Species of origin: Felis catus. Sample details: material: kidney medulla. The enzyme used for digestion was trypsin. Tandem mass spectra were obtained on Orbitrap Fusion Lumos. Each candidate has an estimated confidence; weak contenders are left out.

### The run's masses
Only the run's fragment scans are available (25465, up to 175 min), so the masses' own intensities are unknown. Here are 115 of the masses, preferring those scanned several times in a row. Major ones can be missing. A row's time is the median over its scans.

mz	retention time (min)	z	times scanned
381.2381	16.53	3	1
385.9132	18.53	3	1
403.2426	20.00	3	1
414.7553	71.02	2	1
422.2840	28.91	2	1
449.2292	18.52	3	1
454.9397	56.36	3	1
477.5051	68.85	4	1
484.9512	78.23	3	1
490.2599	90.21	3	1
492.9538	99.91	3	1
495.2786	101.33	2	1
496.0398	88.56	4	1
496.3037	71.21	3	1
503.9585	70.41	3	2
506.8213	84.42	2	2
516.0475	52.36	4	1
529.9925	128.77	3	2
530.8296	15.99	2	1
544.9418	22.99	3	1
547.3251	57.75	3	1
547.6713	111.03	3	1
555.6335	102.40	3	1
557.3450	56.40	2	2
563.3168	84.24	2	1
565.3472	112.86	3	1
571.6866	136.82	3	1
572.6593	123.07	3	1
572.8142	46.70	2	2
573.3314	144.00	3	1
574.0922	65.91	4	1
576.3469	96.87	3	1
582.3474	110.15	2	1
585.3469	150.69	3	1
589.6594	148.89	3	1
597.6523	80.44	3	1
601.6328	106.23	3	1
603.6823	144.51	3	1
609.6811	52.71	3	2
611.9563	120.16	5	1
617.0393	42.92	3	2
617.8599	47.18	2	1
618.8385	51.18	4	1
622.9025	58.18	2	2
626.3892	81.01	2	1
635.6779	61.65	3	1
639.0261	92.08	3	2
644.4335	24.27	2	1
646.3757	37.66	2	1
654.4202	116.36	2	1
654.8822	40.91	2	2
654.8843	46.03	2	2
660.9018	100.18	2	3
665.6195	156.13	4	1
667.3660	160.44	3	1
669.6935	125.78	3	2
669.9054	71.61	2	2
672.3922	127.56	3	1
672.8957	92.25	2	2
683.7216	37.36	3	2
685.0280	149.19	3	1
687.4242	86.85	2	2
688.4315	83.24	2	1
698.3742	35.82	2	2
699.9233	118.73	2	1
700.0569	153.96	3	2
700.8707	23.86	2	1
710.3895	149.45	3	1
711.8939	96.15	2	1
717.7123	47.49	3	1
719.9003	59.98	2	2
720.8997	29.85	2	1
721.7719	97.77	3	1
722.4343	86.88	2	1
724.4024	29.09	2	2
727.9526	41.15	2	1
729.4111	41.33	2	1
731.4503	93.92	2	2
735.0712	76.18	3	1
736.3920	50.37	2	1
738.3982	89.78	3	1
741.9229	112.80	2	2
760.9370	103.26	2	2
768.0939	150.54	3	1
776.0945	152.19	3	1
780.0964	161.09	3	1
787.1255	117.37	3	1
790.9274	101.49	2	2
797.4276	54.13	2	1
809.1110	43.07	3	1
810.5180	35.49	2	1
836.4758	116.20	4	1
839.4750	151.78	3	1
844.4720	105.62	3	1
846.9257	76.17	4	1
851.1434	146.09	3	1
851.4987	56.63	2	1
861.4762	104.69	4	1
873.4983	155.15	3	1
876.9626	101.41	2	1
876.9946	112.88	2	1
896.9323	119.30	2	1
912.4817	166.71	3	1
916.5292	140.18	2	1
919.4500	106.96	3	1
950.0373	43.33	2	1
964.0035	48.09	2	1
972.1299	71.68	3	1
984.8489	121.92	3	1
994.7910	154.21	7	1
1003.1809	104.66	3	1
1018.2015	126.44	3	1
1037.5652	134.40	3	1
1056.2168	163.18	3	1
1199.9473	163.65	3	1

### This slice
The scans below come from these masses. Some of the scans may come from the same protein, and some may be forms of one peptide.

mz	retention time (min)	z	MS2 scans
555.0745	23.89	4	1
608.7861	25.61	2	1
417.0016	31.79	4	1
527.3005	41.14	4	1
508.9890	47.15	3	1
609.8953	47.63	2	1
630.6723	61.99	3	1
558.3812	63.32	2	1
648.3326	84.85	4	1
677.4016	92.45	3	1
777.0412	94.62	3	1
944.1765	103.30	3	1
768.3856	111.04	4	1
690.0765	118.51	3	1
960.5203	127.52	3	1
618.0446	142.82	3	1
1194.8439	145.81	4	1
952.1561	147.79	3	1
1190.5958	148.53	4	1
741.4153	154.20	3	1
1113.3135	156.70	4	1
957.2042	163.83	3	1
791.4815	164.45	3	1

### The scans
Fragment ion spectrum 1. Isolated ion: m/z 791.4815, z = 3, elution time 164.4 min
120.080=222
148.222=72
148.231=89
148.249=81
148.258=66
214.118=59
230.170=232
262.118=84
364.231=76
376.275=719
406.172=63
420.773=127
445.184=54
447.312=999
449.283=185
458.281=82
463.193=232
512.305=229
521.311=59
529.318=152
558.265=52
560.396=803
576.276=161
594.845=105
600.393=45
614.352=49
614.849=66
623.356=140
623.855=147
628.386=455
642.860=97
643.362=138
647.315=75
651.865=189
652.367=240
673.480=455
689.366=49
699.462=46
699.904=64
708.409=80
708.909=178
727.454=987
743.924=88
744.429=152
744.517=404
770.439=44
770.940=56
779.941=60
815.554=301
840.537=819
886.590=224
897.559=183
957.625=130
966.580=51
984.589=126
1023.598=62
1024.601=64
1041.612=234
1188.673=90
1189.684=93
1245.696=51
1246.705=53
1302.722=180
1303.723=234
Annotation: {"376.275": "y1 +K(tmt)", "447.312": "y2 +A", "560.396": "y3 +L", "673.480": "y4 +I", "744.517": "y5 +A", "815.554": "y6 +A", "886.590": "y7 +A", "957.625": "y8 +A", "458.281": "b2 +(tmt)-LD", "529.318": "b3 +A", "628.386": "b4 +V", "727.454": "b5 +V", "840.537": "b6 +I", "897.559": "b7 +G", "984.589": "b8 +S", "1041.612": "b9 +G", "1188.673": "b10 +F", "1245.696": "b11 +G", "1302.722": "b12 +G", "966.580": "b8-18", "1023.598": "b9-18", "600.393": "a4", "699.462": "a5", "214.118": "internal AAA", "262.118": "internal GFG", "120.080": "imm F", "230.170": "cleaved tag", "1024.601": "b9-18 13C", "1189.684": "b10 13C", "1246.705": "b11 13C", "1303.723": "b12 13C"}
Top hit: (tmt)-LDAVVIGSGFGGLAAAAILAK(tmt) (confident)

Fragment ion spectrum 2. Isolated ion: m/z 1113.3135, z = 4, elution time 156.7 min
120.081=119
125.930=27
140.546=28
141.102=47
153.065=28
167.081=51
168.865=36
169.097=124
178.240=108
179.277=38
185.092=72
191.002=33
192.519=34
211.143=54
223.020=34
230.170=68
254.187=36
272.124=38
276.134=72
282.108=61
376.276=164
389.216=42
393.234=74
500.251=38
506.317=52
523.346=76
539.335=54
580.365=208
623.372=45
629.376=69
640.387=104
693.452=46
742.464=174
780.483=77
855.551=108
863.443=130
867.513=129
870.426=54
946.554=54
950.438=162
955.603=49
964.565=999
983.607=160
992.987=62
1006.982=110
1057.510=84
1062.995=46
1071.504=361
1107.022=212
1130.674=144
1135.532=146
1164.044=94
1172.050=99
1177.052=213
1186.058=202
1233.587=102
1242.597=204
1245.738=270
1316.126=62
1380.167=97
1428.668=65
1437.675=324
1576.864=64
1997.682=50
Annotation: {"376.276": "y1 +K(tmt)", "523.346": "y2 +F", "580.365": "y3 +G", "693.452": "y4 +L", "780.483": "y5 +S", "867.513": "y6 +S", "964.565": "y7 +P", "1245.738": "y10 +PAI", "623.372": "y10^2", "393.234": "b1 +(tmt)-Y", "506.317": "b2 +L", "863.443": "b5 +NQD", "870.426": "b12^2", "950.438": "b13^2 +C(cam)", "1006.982": "b14^2 +L", "1071.504": "b15^2 +E", "1107.022": "b16^2 +A", "1135.532": "b17^2 +G", "1186.058": "b18^2 +T", "1242.597": "b19^2 +L", "1316.126": "b20^2 +F", "1380.167": "b21^2 +Q", "1437.675": "b22^2 +D", "946.554": "y7-18", "1130.674": "y9-18", "1062.995": "b15-17^2", "1177.052": "b18-18^2", "1233.587": "b19-18^2", "1428.668": "b22-18^2", "141.102": "internal PA-28", "167.081": "internal PS-18", "169.097": "internal PA", "185.092": "internal PS", "211.143": "internal IP", "272.124": "internal PSS", "276.134": "internal FQ", "389.216": "internal LFQ", "500.251": "internal PSFPA", "120.081": "imm F", "230.170": "cleaved tag"}
Top hit: (tmt)-YLNQDYEALRDEC(cam)LEAGTLFQDPSFPAIPSSLGFK(tmt) (confident)

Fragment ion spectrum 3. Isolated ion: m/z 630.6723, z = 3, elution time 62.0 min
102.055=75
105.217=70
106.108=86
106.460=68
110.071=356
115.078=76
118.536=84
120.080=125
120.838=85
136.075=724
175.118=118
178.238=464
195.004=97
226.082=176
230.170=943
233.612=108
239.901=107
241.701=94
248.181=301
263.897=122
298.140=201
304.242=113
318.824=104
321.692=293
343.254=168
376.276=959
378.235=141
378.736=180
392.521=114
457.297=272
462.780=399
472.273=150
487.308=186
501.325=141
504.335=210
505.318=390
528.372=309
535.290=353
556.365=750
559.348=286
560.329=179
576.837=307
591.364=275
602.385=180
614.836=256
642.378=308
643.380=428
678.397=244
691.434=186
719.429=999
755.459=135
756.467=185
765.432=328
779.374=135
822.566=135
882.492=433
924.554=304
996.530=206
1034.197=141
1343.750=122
Annotation: {"376.276": "y1 +K(tmt)", "504.335": "y2 +Q", "591.364": "y3 +S", "678.397": "y4 +S", "765.432": "y5 +S", "343.254": "b1 +(tmt)-I", "457.297": "b2 +N", "556.365": "b3 +V", "719.429": "b4 +Y", "882.492": "b5 +Y", "996.530": "b6 +N", "487.308": "y2-17", "528.372": "a3", "691.434": "a4", "102.055": "imm E", "136.075": "imm Y", "230.170": "cleaved tag"}
Top hit: (tmt)-INVYYNESSSQK(tmt) (confident)

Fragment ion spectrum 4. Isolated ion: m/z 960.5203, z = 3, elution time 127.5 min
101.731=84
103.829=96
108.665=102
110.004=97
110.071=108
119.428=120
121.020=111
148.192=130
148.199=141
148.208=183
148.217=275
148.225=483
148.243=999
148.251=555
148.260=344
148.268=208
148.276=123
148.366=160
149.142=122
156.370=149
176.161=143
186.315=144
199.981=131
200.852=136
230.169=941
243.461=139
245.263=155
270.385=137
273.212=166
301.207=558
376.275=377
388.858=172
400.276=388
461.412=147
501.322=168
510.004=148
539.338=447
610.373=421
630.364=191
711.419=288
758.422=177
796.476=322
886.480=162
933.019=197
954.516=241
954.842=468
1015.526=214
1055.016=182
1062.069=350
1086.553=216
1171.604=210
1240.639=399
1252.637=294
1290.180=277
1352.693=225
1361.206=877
Annotation: {"376.275": "y1 +K(tmt)", "539.338": "y2 +Y", "610.373": "y3 +A", "796.476": "y5 +SV", "711.419": "y10^2", "933.019": "y14^2", "1240.639": "y20^2", "1290.180": "y21^2 +V", "301.207": "b1 +(tmt)-A", "400.276": "b2 +V", "501.322": "b3 +T", "630.364": "b4 +E", "758.422": "b5 +Q", "886.480": "b7 +GA", "1015.526": "b8 +E", "1252.637": "b21^2", "273.212": "a1", "954.516": "p-18^3", "954.842": "p-17^3", "230.169": "cleaved tag"}
Top hit: (tmt)-AVTEQGAELSNEERNLLSVAYK(tmt) (confident)

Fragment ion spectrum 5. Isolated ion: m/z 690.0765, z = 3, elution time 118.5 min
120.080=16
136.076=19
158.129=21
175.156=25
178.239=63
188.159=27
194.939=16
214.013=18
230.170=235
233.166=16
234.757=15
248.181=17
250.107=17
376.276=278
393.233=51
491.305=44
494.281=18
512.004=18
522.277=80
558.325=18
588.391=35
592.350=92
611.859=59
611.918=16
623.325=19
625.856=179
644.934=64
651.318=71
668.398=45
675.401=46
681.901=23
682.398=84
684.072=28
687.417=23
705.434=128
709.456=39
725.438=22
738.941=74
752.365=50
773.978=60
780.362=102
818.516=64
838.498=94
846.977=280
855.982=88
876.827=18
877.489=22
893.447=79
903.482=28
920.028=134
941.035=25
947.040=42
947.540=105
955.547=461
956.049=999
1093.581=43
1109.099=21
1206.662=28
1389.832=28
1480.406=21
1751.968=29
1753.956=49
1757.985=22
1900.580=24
Annotation: {"376.276": "y1 +K(tmt)", "491.305": "y2 +D", "592.350": "y3 +T", "705.434": "y4 +L", "818.516": "y5 +I", "588.391": "y6^2 +K(tmt)", "644.934": "y7^2 +I", "709.456": "y8^2 +E", "773.978": "y9^2 +E", "838.498": "y10^2 +E", "393.233": "b1 +(tmt)-Y", "522.277": "b2 +E", "651.318": "b3 +E", "780.362": "b4 +E", "893.447": "b5 +I", "625.856": "b6^2 +K(tmt)", "682.398": "b7^2 +I", "738.941": "b8^2 +L", "846.977": "b10^2 +TD", "494.281": "a2", "623.325": "a3", "752.365": "a4", "684.072": "p-18^3", "136.076": "imm Y", "230.170": "cleaved tag"}
Top hit: (tmt)-YEEEIK(tmt)ILTDK(tmt) (confident)

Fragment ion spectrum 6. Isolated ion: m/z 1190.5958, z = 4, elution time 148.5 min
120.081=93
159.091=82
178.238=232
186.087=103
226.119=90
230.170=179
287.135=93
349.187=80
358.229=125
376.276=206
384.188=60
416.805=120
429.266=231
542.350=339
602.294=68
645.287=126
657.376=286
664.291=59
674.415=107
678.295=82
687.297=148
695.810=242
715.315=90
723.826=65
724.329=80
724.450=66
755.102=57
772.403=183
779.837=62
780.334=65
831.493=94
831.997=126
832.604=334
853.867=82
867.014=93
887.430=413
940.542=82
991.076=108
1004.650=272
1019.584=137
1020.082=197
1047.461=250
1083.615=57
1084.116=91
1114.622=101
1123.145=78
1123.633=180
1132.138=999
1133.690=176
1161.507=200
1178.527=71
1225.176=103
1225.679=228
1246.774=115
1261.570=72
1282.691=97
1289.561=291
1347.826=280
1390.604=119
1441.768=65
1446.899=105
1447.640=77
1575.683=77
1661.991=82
Annotation: {"376.276": "y1 +K(tmt)", "832.604": "y3 +K(tmt)V", "416.805": "y3^2", "1004.650": "y5 +GD", "1133.690": "y6 +E", "1246.774": "y7 +L", "1347.826": "y8 +T", "674.415": "y8^2", "1446.899": "y9 +V", "1661.991": "y11 +SQ", "831.493": "y11^2", "867.014": "y12^2 +A", "940.542": "y13^2 +F", "991.076": "y14^2 +T", "1019.584": "y15^2 +G", "1083.615": "y16^2 +Q", "1132.138": "y17^2 +P", "755.102": "y17^3", "1225.176": "y18^2 +W", "1282.691": "y19^2 +D", "358.229": "b1 +(tmt)-Q", "429.266": "b2 +A", "542.350": "b3 +I", "657.376": "b4 +D", "772.403": "b5 +D", "887.430": "b6 +D", "1047.461": "b7 +C(cam)", "1161.507": "b8 +N", "1289.561": "b9 +Q", "1390.604": "b10 +T", "1447.640": "b11 +G", "1575.683": "b12 +Q", "1123.145": "y17-18^2", "1123.633": "y17-17^2", "1261.570": "a9", "186.087": "internal GQ", "226.119": "internal PQ", "287.135": "internal QTG", "384.188": "internal PQGT", "602.294": "internal PQGTFA", "120.081": "imm F", "159.091": "imm W", "230.170": "cleaved tag", "831.997": "y11^2 13C", "1020.082": "y15^2 13C", "1084.116": "y16^2 13C", "1225.679": "y18^2 13C"}
Top hit: (tmt)-QAIDDDC(cam)NQTGQMTAGFLDWPQGTFASQVTLEGDK(tmt)VK(tmt) (confident)

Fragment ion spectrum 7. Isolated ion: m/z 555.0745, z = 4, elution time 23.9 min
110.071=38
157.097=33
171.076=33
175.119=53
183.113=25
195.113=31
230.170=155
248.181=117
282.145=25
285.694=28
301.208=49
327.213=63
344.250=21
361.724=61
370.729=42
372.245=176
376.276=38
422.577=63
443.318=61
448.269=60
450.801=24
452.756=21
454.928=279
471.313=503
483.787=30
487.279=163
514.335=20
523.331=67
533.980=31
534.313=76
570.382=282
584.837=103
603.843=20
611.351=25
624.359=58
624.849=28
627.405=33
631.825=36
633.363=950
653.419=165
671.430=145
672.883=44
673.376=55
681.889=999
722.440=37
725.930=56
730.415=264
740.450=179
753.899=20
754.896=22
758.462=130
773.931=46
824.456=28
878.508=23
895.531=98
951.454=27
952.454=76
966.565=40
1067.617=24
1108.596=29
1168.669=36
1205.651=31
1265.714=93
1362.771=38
Annotation: {"175.119": "y1 +R", "895.531": "y5", "448.269": "y5^2", "966.565": "y6 +A", "483.787": "y6^2", "1067.617": "y7 +T", "534.313": "y7^2", "1168.669": "y8 +T", "584.837": "y8^2", "1265.714": "y9 +P", "633.363": "y9^2", "422.577": "y9^3", "1362.771": "y10 +P", "681.889": "y10^2", "454.928": "y10^3", "730.415": "y11^2 +P", "487.279": "y11^3", "773.931": "y12^2 +S", "824.456": "y13^2 +T", "301.208": "b1 +(tmt)-A", "372.245": "b2 +A", "471.313": "b3 +V", "570.382": "b4 +V", "671.430": "b5 +T", "758.462": "b6 +S", "878.508": "y5-17", "624.359": "y9-18^2", "624.849": "y9-17^2", "672.883": "y10-18^2", "673.376": "y10-17^2", "653.419": "b5-18", "740.450": "b6-18", "344.250": "a2", "443.318": "a3", "195.113": "internal PP", "282.145": "internal SPP", "110.071": "imm H", "230.170": "cleaved tag"}
Top hit: (tmt)-AAVVTSPPPTTAPHK(tmt)ER (confident)

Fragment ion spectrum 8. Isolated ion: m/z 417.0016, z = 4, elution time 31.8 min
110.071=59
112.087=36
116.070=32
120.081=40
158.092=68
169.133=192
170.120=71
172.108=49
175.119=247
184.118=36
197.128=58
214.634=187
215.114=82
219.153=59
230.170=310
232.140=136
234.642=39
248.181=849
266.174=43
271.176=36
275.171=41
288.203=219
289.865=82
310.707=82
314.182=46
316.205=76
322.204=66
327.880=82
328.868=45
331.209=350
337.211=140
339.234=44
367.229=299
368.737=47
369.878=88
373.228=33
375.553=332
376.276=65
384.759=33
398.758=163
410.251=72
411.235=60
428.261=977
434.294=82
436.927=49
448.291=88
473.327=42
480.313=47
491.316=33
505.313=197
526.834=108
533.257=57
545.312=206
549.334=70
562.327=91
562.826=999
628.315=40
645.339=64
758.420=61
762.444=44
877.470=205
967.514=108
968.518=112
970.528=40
Annotation: {"175.119": "y1 +R", "232.140": "y2 +G", "331.209": "y3 +V", "428.261": "y4 +P", "214.634": "y4^2", "271.176": "y5^2 +L", "448.291": "b8^2", "505.313": "b9^2 +N", "562.826": "b10^2 +D", "158.092": "y1-17", "215.114": "y2-17", "314.182": "y3-17", "410.251": "y4-18", "411.235": "y4-17", "967.514": "y9-17", "169.133": "internal PV-28", "197.128": "internal PV", "112.087": "imm R-17", "968.518": "y9-17 13C"}
Top hit: GILRQITLNDLPVGR (confident)

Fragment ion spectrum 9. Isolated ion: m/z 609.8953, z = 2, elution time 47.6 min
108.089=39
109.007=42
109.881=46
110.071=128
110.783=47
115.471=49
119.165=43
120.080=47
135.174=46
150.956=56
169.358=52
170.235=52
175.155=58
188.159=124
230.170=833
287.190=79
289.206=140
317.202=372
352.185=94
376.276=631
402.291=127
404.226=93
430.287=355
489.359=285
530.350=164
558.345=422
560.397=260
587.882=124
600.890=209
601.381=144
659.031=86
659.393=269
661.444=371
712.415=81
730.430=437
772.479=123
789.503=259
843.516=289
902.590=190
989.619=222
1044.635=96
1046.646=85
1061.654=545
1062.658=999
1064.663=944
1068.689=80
Annotation: {"376.276": "y1 +K(tmt)", "489.359": "y2 +L", "560.397": "y3 +A", "661.444": "y4 +T", "789.503": "y5 +Q", "902.590": "y6 +L", "317.202": "b1 +(tmt)-S", "430.287": "b2 +L", "558.345": "b3 +Q", "659.393": "b4 +T", "730.430": "b5 +A", "843.516": "b6 +L", "772.479": "y5-17", "712.415": "b5-18", "289.206": "a1", "402.291": "a2", "530.350": "a3", "600.890": "p-18^2", "601.381": "p-17^2", "230.170": "cleaved tag"}
Top hit: (tmt)-SLQTALK(tmt) (confident)

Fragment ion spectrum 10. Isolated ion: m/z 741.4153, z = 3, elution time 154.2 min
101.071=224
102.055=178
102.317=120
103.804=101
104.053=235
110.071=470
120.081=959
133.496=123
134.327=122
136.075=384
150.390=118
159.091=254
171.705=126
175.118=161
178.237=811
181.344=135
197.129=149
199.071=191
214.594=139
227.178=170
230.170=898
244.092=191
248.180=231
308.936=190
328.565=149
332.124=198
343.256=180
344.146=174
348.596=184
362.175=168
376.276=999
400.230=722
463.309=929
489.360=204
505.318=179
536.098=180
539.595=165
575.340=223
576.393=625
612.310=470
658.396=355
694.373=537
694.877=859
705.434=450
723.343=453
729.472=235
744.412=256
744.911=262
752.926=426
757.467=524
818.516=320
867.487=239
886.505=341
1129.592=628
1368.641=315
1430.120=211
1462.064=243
Annotation: {"376.276": "y1 +K(tmt)", "463.309": "y2 +S", "576.393": "y3 +I", "705.434": "y4 +E", "818.516": "y5 +L", "343.256": "b1 +(tmt)-L", "658.396": "b4 +LDS", "757.467": "b5 +V", "886.505": "b6 +E", "1129.592": "b8 +QD", "729.472": "a5", "101.071": "imm Q", "102.055": "imm E", "120.081": "imm F", "230.170": "cleaved tag"}
Top hit: (tmt)-LLDSVEQDFQLEISK(tmt) (confident)

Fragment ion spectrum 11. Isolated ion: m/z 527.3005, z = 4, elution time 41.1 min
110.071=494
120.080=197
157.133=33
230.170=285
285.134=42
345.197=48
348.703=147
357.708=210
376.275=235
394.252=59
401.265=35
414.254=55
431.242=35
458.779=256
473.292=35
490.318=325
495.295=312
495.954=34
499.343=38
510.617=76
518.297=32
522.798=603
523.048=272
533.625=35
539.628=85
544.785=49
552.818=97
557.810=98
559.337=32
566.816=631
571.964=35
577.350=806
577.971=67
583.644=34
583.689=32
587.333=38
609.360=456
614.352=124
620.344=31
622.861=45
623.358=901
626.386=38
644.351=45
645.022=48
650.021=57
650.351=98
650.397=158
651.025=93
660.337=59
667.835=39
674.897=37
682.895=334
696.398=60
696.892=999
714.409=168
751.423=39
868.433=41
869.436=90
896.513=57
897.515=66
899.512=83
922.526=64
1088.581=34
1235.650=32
Annotation: {"376.275": "y1 +K(tmt)", "490.318": "y2 +N", "577.350": "y3 +S", "714.409": "y4 +H", "357.708": "y4^2", "431.242": "y5^2 +F", "345.197": "b1 +(tmt)-D", "401.265": "b3^2 +VK(tmt)", "458.779": "b4^2 +D", "566.816": "b6^2 +ES", "623.358": "b7^2 +L", "696.892": "b8^2 +F", "510.617": "b9^3 +H", "539.628": "b10^3 +S", "473.292": "y2-17", "559.337": "y3-18", "696.398": "y4-18", "348.703": "y4-18^2", "557.810": "b6-18^2", "614.352": "b7-18^2", "522.798": "p-18^4", "523.048": "p-17^4", "285.134": "internal FH", "110.071": "imm H", "120.080": "imm F", "230.170": "cleaved tag"}
Top hit: (tmt)-DVK(tmt)DESLFHSNK(tmt) (confident)

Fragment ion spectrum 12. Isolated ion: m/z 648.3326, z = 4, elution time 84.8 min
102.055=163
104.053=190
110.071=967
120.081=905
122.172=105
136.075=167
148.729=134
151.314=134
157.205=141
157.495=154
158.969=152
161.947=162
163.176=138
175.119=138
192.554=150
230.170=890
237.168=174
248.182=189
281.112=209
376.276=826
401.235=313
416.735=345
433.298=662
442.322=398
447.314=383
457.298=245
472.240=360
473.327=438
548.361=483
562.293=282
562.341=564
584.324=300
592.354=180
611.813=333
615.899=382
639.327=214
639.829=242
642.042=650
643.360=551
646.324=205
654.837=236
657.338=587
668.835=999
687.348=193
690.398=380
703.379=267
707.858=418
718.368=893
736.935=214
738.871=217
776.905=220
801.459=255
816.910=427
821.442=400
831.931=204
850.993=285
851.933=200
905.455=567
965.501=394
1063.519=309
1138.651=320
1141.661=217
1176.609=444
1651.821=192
Annotation: {"376.276": "y1 +K(tmt)", "433.298": "y2 +G", "562.341": "y3 +E", "690.398": "y4 +Q", "821.442": "y5 +M", "639.327": "y9^2", "707.858": "y10^2 +H", "472.240": "y10^3", "401.235": "b2 +(tmt)-NG", "643.360": "b4 +LE", "905.455": "b6 +FD", "1063.519": "b8 +TG", "1176.609": "b9 +I", "657.338": "b10^2 +H", "738.871": "b11^2 +Y", "816.910": "b13^2 +VG", "102.055": "imm E", "104.053": "imm M", "110.071": "imm H", "120.081": "imm F", "136.075": "imm Y", "230.170": "cleaved tag", "639.829": "y9^2 13C"}
Top hit: (tmt)-NGLEFDTGIHYVGHMQEGK(tmt) (confident)

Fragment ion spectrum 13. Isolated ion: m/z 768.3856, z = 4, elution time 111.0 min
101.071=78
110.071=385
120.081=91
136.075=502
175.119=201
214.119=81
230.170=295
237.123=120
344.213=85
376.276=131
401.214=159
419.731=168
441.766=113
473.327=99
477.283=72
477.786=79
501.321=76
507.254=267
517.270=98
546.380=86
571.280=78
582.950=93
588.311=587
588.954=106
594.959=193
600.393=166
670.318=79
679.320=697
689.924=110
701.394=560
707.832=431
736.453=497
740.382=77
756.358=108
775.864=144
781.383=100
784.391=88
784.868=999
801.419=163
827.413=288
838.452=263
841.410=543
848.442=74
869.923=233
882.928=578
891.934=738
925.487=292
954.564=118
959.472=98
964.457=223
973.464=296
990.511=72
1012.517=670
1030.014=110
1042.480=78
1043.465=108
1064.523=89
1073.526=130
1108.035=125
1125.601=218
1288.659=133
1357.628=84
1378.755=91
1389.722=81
Annotation: {"175.119": "y1 +R", "517.270": "y4 +NVE", "588.311": "y5 +A", "701.394": "y6 +I", "838.452": "y7 +H", "419.731": "y7^2", "925.487": "y8 +S", "1012.517": "y9 +S", "1125.601": "y10 +L", "1288.659": "y11 +Y", "1389.722": "y12 +T", "344.213": "b1 +(tmt)-N", "801.419": "b4 +WRD", "401.214": "b4^2", "507.254": "b6^2 +PD", "571.280": "b7^2 +Q", "1357.628": "b9 +TD", "679.320": "b9^2", "707.832": "b10^2 +G", "756.358": "b11^2 +P", "784.868": "b12^2 +G", "841.410": "b13^2 +L", "891.934": "b14^2 +T", "973.464": "b15^2 +Y", "1030.014": "b16^2 +L", "1073.526": "b17^2 +S", "848.442": "y16-18^2", "784.391": "b4-17", "670.318": "b9-18^2", "775.864": "b12-18^2", "882.928": "b14-18^2", "964.457": "b15-18^2", "1064.523": "b17-18^2", "1108.035": "b18-18^2", "214.119": "internal NV", "101.071": "imm Q", "110.071": "imm H", "136.075": "imm Y", "230.170": "cleaved tag"}
Top hit: (tmt)-NWRDPDQTDGPGLTYLSSHIANVER (confident)

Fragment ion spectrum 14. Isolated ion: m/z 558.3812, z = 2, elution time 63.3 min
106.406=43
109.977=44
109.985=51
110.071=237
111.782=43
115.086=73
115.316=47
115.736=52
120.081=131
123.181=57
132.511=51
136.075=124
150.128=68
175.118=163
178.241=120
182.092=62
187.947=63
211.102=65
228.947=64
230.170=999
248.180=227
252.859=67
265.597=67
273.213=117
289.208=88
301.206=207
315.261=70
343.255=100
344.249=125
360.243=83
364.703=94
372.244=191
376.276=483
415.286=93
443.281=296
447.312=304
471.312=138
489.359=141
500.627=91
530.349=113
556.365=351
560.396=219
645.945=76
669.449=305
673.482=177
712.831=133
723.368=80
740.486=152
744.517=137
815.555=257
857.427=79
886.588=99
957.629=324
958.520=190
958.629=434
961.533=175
Relative to scan 1, this peptide measures about 1256.67 Da lighter. The peaks in common include that scan's y1, y2, y3, y4, y5 and y6.
Annotation: {"376.276": "y1 +K(tmt)", "447.312": "y2 +A", "560.396": "y3 +L", "673.482": "y4 +I", "744.517": "y5 +A", "815.555": "y6 +A", "301.206": "b1 +(tmt)-A", "372.244": "b2 +A", "443.281": "b3 +A", "556.365": "b4 +I", "669.449": "b5 +L", "740.486": "b6 +A", "273.213": "a1", "344.249": "a2", "415.286": "a3", "230.170": "cleaved tag"}
Top hit: (tmt)-AAAILAK(tmt) (fairly confident) / (tmt)-AAALLAK(tmt) (doubtful)
These differ only by I and L, which have the same mass.

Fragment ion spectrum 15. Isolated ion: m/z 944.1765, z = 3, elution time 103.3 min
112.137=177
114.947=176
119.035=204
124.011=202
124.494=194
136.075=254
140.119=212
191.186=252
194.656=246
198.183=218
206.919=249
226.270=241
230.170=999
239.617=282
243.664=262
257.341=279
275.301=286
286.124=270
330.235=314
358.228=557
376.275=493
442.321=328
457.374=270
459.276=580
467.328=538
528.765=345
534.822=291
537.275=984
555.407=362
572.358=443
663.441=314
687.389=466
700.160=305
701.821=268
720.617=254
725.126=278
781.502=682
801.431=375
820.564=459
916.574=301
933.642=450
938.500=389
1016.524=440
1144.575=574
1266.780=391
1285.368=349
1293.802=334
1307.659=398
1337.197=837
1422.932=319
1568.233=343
Annotation: {"376.275": "y1 +K(tmt)", "820.564": "y3 +SK(tmt)", "933.642": "y4 +I", "467.328": "y4^2", "1266.780": "y7 +AFD", "358.228": "b1 +(tmt)-Q", "459.276": "b2 +T", "572.358": "b3 +I", "687.389": "b4 +D", "801.431": "b5 +N", "1016.524": "b7 +SQ", "1144.575": "b9 +GA", "1307.659": "b10 +Y", "330.235": "a1", "938.500": "p-17^3", "136.075": "imm Y", "230.170": "cleaved tag"}
Top hit: (tmt)-QTIDNSQGAYQEAFDISK(tmt)K(tmt) (confident)

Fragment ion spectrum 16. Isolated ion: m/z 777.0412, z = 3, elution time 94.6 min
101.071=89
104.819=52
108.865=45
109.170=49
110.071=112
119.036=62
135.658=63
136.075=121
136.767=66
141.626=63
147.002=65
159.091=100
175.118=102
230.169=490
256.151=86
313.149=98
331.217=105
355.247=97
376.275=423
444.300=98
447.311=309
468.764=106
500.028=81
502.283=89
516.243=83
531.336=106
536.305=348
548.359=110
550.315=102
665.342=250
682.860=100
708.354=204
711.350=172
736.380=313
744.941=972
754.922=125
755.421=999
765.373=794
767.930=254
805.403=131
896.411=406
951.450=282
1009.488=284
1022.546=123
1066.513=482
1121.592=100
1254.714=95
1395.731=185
Annotation: {"376.275": "y1 +K(tmt)", "536.305": "y2 +C(cam)", "708.354": "y4 +GD", "765.373": "y5 +G", "951.450": "y6 +W", "502.283": "b3 +(tmt)-ASN", "665.342": "b4 +Y", "736.380": "b5 +A", "896.411": "b6 +C(cam)", "1009.488": "b7 +L", "1066.513": "b8 +G", "313.149": "internal PSQ", "101.071": "imm Q", "136.075": "imm Y", "159.091": "imm W", "230.169": "cleaved tag"}
Top hit: (tmt)-ASNYAC(cam)LGPSQWGGDC(cam)K(tmt) (confident)

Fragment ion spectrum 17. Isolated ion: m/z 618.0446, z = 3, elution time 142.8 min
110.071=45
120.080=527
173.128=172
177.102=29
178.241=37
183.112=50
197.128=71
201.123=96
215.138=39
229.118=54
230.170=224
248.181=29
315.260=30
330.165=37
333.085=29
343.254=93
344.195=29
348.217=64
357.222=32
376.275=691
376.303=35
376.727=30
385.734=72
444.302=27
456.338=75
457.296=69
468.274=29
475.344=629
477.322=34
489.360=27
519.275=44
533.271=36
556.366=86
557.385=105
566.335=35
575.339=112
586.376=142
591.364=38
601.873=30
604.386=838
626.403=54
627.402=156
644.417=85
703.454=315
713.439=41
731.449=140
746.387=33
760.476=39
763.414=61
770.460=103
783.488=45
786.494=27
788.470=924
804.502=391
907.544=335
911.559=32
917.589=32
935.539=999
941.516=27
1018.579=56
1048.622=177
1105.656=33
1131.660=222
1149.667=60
Annotation: {"376.275": "y1 +K(tmt)", "475.344": "y2 +V", "604.386": "y3 +E", "703.454": "y4 +V", "804.502": "y5 +T", "917.589": "y6 +I", "343.254": "b1 +(tmt)-L", "456.338": "b2 +L", "557.385": "b3 +T", "644.417": "b4 +S", "731.449": "b5 +S", "788.470": "b6 +G", "935.539": "b7 +F", "1048.622": "b8 +I", "1149.667": "b9 +T", "586.376": "y3-18", "786.494": "y5-18", "626.403": "b4-18", "713.439": "b5-18", "770.460": "b6-18", "1131.660": "b9-18", "315.260": "a1", "760.476": "a6", "907.544": "a7", "173.128": "internal TV-28", "183.112": "internal TV-18", "197.128": "internal LT-18", "201.123": "internal TV", "215.138": "internal LT", "229.118": "internal VE", "330.165": "internal TVE", "120.080": "imm F", "230.170": "cleaved tag"}
Top hit: (tmt)-LLTSSGFITVEVK(tmt) (confident)

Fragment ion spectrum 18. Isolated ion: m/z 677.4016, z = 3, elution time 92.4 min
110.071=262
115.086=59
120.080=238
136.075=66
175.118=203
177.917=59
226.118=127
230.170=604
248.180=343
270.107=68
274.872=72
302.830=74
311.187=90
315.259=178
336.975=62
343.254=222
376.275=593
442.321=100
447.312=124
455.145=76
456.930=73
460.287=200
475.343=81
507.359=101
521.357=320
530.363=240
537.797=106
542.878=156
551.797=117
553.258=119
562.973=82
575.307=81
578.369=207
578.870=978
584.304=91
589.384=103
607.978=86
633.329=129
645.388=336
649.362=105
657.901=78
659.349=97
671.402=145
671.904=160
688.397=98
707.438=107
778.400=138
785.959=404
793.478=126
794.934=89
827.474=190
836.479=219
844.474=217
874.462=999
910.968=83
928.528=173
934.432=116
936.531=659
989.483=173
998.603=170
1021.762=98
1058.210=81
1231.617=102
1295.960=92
Annotation: {"175.118": "y1 +R", "460.287": "y4 +TIA", "688.397": "y6 +VE", "874.462": "y8 +GE", "989.483": "y9 +N(deam)", "1231.617": "y11 +LE", "794.934": "y12^2 +K(tmt)", "844.474": "y13^2 +V", "343.254": "b1 +(tmt)-I", "442.321": "b2 +V", "521.357": "b5^2 +K(tmt)LE", "578.870": "b6^2 +N(deam)", "671.904": "b8^2 +GE", "785.959": "b10^2 +VE", "836.479": "b11^2 +T", "827.474": "b11-18^2", "315.259": "a1", "671.402": "p-18^3", "230.170": "cleaved tag"}
Top hit: (tmt)-IVK(tmt)LEN(deam)GEVETIAR (confident)

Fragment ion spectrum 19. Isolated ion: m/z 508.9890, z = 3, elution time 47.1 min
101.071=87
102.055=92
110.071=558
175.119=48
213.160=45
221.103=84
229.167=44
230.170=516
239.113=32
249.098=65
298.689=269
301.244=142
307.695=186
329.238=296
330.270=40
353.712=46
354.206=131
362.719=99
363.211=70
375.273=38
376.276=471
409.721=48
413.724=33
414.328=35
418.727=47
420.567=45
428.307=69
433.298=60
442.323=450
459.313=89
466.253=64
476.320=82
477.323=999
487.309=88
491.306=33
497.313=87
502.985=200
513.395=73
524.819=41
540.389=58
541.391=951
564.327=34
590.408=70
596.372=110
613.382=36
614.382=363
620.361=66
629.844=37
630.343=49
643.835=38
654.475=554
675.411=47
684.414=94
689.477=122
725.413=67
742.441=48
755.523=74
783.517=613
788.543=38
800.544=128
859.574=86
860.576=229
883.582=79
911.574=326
Annotation: {"376.276": "y1 +K(tmt)", "477.323": "y2 +T", "614.382": "y3 +H", "307.695": "y3^2", "742.441": "y4 +Q", "329.238": "b1 +(tmt)-V", "442.323": "b2 +L", "541.391": "b3 +V", "654.475": "b4 +L", "783.517": "b5 +E", "911.574": "b6 +Q", "524.819": "b7^2 +H", "459.313": "y2-18", "596.372": "y3-18", "298.689": "y3-18^2", "725.413": "y4-17", "362.719": "y4-18^2", "363.211": "y4-17^2", "301.244": "a1", "414.328": "a2", "513.395": "a3", "755.523": "a5", "883.582": "a6", "502.985": "p-18^3", "213.160": "internal LV", "221.103": "internal HT-18", "239.113": "internal HT", "101.071": "imm Q", "102.055": "imm E", "110.071": "imm H", "230.170": "cleaved tag"}
Top hit: (tmt)-VLVLEQHTK(tmt) (confident)

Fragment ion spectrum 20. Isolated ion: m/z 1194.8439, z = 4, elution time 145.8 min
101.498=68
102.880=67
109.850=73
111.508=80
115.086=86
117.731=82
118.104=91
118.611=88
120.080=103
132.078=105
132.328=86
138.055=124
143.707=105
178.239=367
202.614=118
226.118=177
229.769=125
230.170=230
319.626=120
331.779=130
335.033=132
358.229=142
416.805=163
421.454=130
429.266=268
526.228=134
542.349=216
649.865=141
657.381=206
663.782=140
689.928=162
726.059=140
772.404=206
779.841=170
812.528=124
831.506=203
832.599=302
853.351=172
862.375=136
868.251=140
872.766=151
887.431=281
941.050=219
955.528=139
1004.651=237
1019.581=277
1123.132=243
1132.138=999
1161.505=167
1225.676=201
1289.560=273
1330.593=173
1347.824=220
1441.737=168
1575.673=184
Annotation: {"832.599": "y3 +K(tmt)VK(tmt)", "416.805": "y3^2", "1004.651": "y5 +GD", "1347.824": "y8 +TLE", "1019.581": "y15^2", "1132.138": "y17^2 +PQ", "358.229": "b1 +(tmt)-Q", "429.266": "b2 +A", "542.349": "b3 +I", "657.381": "b4 +D", "772.404": "b5 +D", "887.431": "b6 +D", "1161.505": "b8 +C(cam)N", "1289.560": "b9 +Q", "1123.132": "y17-18^2", "226.118": "internal PQ", "120.080": "imm F", "230.170": "cleaved tag"}
Top hit: (tmt)-QAIDDDC(cam)NQTGQM(ox)TAGFLDWPQGTFASQVTLEGDK(tmt)VK(tmt) with an M+1 precursor (fairly confident)

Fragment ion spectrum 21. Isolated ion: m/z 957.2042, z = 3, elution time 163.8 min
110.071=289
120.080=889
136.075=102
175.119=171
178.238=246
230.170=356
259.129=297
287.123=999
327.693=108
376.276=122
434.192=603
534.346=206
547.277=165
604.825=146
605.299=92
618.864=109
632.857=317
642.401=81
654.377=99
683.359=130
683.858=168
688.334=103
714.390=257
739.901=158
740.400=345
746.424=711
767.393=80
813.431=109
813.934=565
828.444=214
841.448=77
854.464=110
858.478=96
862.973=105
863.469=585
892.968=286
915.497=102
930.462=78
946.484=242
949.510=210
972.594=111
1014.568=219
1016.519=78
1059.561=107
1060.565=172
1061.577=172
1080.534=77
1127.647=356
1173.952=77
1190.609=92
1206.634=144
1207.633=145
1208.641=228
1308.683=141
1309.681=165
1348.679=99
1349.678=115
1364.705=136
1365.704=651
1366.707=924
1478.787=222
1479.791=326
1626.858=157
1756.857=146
Annotation: {"376.276": "y1 +K(tmt)", "534.346": "y3 +SA", "746.424": "y5 +PD", "972.594": "y7 +LI", "642.401": "b4", "858.478": "b6 +TN(deam)", "915.497": "b7 +G", "1014.568": "b8 +V", "1127.647": "b9 +I", "632.857": "b10^2 +H", "714.390": "b11^2 +Y", "828.444": "b13^2 +ID", "892.968": "b14^2 +E", "949.510": "b15^2 +L", "862.973": "y13-18^2", "863.469": "y13-17^2", "841.448": "b6-17", "110.071": "imm H", "136.075": "imm Y", "230.170": "cleaved tag"}
Top hit: (tmt)-DILATN(deam)GVIHYIDELLIPDSAK(tmt) (confident)

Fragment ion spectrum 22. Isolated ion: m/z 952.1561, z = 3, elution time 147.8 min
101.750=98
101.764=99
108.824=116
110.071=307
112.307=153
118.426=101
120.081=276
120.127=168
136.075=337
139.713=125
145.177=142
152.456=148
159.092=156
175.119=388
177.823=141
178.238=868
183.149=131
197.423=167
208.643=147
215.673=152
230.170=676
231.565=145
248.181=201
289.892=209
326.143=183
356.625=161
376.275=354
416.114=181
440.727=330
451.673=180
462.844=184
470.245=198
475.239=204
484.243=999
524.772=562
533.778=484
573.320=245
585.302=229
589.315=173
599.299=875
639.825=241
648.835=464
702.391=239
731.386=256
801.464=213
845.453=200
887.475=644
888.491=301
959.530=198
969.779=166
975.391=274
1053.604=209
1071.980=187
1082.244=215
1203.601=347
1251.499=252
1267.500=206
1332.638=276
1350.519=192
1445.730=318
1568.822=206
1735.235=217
Annotation: {"175.119": "y1 +R", "702.391": "y8", "801.464": "y9 +V", "888.491": "y10 +S", "959.530": "y11 +A", "1203.601": "y13 +DE", "1332.638": "y14 +E", "1445.730": "y15 +L", "440.727": "b6^2", "484.243": "b7^2 +S", "533.778": "b8^2 +V", "599.299": "b9^2 +M", "648.835": "b10^2 +V", "475.239": "b7-18^2", "524.772": "b8-18^2", "639.825": "b10-18^2", "110.071": "imm H", "230.170": "cleaved tag"}
Top hit: (tmt)-VQNN(deam)GHSVMVLLEDEASVTGGGLAAR (fairly confident) / (tmt)-VQN(deam)NGHSVMVLLEDEASVTGGGLAAR (doubtful)
Same sequence; the site is what is uncertain.

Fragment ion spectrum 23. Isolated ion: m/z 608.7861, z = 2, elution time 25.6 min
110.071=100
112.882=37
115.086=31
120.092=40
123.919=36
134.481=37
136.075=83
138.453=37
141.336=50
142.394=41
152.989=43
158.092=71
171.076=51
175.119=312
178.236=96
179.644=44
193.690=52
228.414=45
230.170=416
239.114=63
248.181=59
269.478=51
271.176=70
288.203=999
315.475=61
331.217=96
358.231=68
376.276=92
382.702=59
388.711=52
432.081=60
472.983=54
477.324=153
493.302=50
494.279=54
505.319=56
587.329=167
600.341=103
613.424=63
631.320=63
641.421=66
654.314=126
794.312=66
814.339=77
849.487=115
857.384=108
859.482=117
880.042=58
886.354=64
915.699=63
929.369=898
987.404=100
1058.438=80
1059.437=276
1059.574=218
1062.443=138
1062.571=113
Annotation: {"175.119": "y1 +R", "288.203": "y2 +L", "886.354": "y6", "331.217": "b1 +(tmt)-T", "494.279": "b2 +Y", "654.314": "b3 +C(cam)", "814.339": "b4 +C(cam)", "929.369": "b5 +D", "158.092": "y1-17", "271.176": "y2-17", "136.075": "imm Y", "230.170": "cleaved tag"}
Top hit: (tmt)-TYC(cam)C(cam)DLR (confident)

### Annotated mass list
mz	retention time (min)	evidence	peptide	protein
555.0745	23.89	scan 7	(tmt)-AAVVTSPPPTTAPHK(tmt)ER	ADD1
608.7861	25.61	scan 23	(tmt)-TYC(cam)C(cam)DLR	MTCH2
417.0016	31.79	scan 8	GILRQITLNDLPVGR	PRDX4
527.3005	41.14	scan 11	(tmt)-DVK(tmt)DESLFHSNK(tmt)	EPCAM
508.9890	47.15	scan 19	(tmt)-VLVLEQHTK(tmt)	RETSAT
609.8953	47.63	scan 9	(tmt)-SLQTALK(tmt)	EPCAM
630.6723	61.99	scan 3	(tmt)-INVYYNESSSQK(tmt)	a variant or close relative of TUBB4B
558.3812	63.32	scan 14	(tmt)-AAAILAK(tmt)	RETSAT
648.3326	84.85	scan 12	(tmt)-NGLEFDTGIHYVGHMQEGK(tmt)	RETSAT
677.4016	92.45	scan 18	(tmt)-IVK(tmt)LEN(deam)GEVETIAR	APMAP
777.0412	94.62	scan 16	(tmt)-ASNYAC(cam)LGPSQWGGDC(cam)K(tmt)	CA4
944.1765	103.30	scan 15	(tmt)-QTIDNSQGAYQEAFDISK(tmt)K(tmt)	YWHAB
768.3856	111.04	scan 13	(tmt)-NWRDPDQTDGPGLTYLSSHIANVER	GSN
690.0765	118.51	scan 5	(tmt)-YEEEIK(tmt)ILTDK(tmt)	TPM3
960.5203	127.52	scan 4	(tmt)-AVTEQGAELSNEERNLLSVAYK(tmt)	YWHAB
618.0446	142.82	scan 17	(tmt)-LLTSSGFITVEVK(tmt)	PZP
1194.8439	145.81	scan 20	(tmt)-QAIDDDC(cam)NQTGQM(ox)TAGFLDWPQGTFASQVTLEGDK(tmt)VK(tmt) with an M+1 precursor	Etfb
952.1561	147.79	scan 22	(tmt)-VQNN(deam)GHSVMVLLEDEASVTGGGLAAR (site uncertain)	CA4
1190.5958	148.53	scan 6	(tmt)-QAIDDDC(cam)NQTGQMTAGFLDWPQGTFASQVTLEGDK(tmt)VK(tmt)	Etfb
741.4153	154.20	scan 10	(tmt)-LLDSVEQDFQLEISK(tmt)	TWF2
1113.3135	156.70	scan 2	(tmt)-YLNQDYEALRDEC(cam)LEAGTLFQDPSFPAIPSSLGFK(tmt)	CAPN2
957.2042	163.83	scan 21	(tmt)-DILATN(deam)GVIHYIDELLIPDSAK(tmt)	TGFBI
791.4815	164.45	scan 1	(tmt)-LDAVVIGSGFGGLAAAAILAK(tmt)	RETSAT

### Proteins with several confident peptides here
- Scans 1, 12, 14 and 19: 4 peptides of All-trans-retinol 13,14-reductase (RETSAT, A0ABI7W0M5). These scans cover residues 71-91, 96-104 and 115-133 of its 611 residues.
- Scans 4 and 15: 2 peptides of 14-3-3 protein theta (YWHAB, A0ABI7VTP6). These scans cover residues 61-82 and 173-191 of its 278 residues.
- Scans 9 and 11: 2 peptides of Epithelial cell adhesion molecule (EPCAM, A0ABI7X5K1). These scans cover residues 161-167 and 219-230 of its 314 residues.
- Scans 16 and 22: 2 peptides of Carbonic anhydrase (CA4, A0ABI7XS31). These scans cover residues 31-47 and 83-108 of its 313 residues.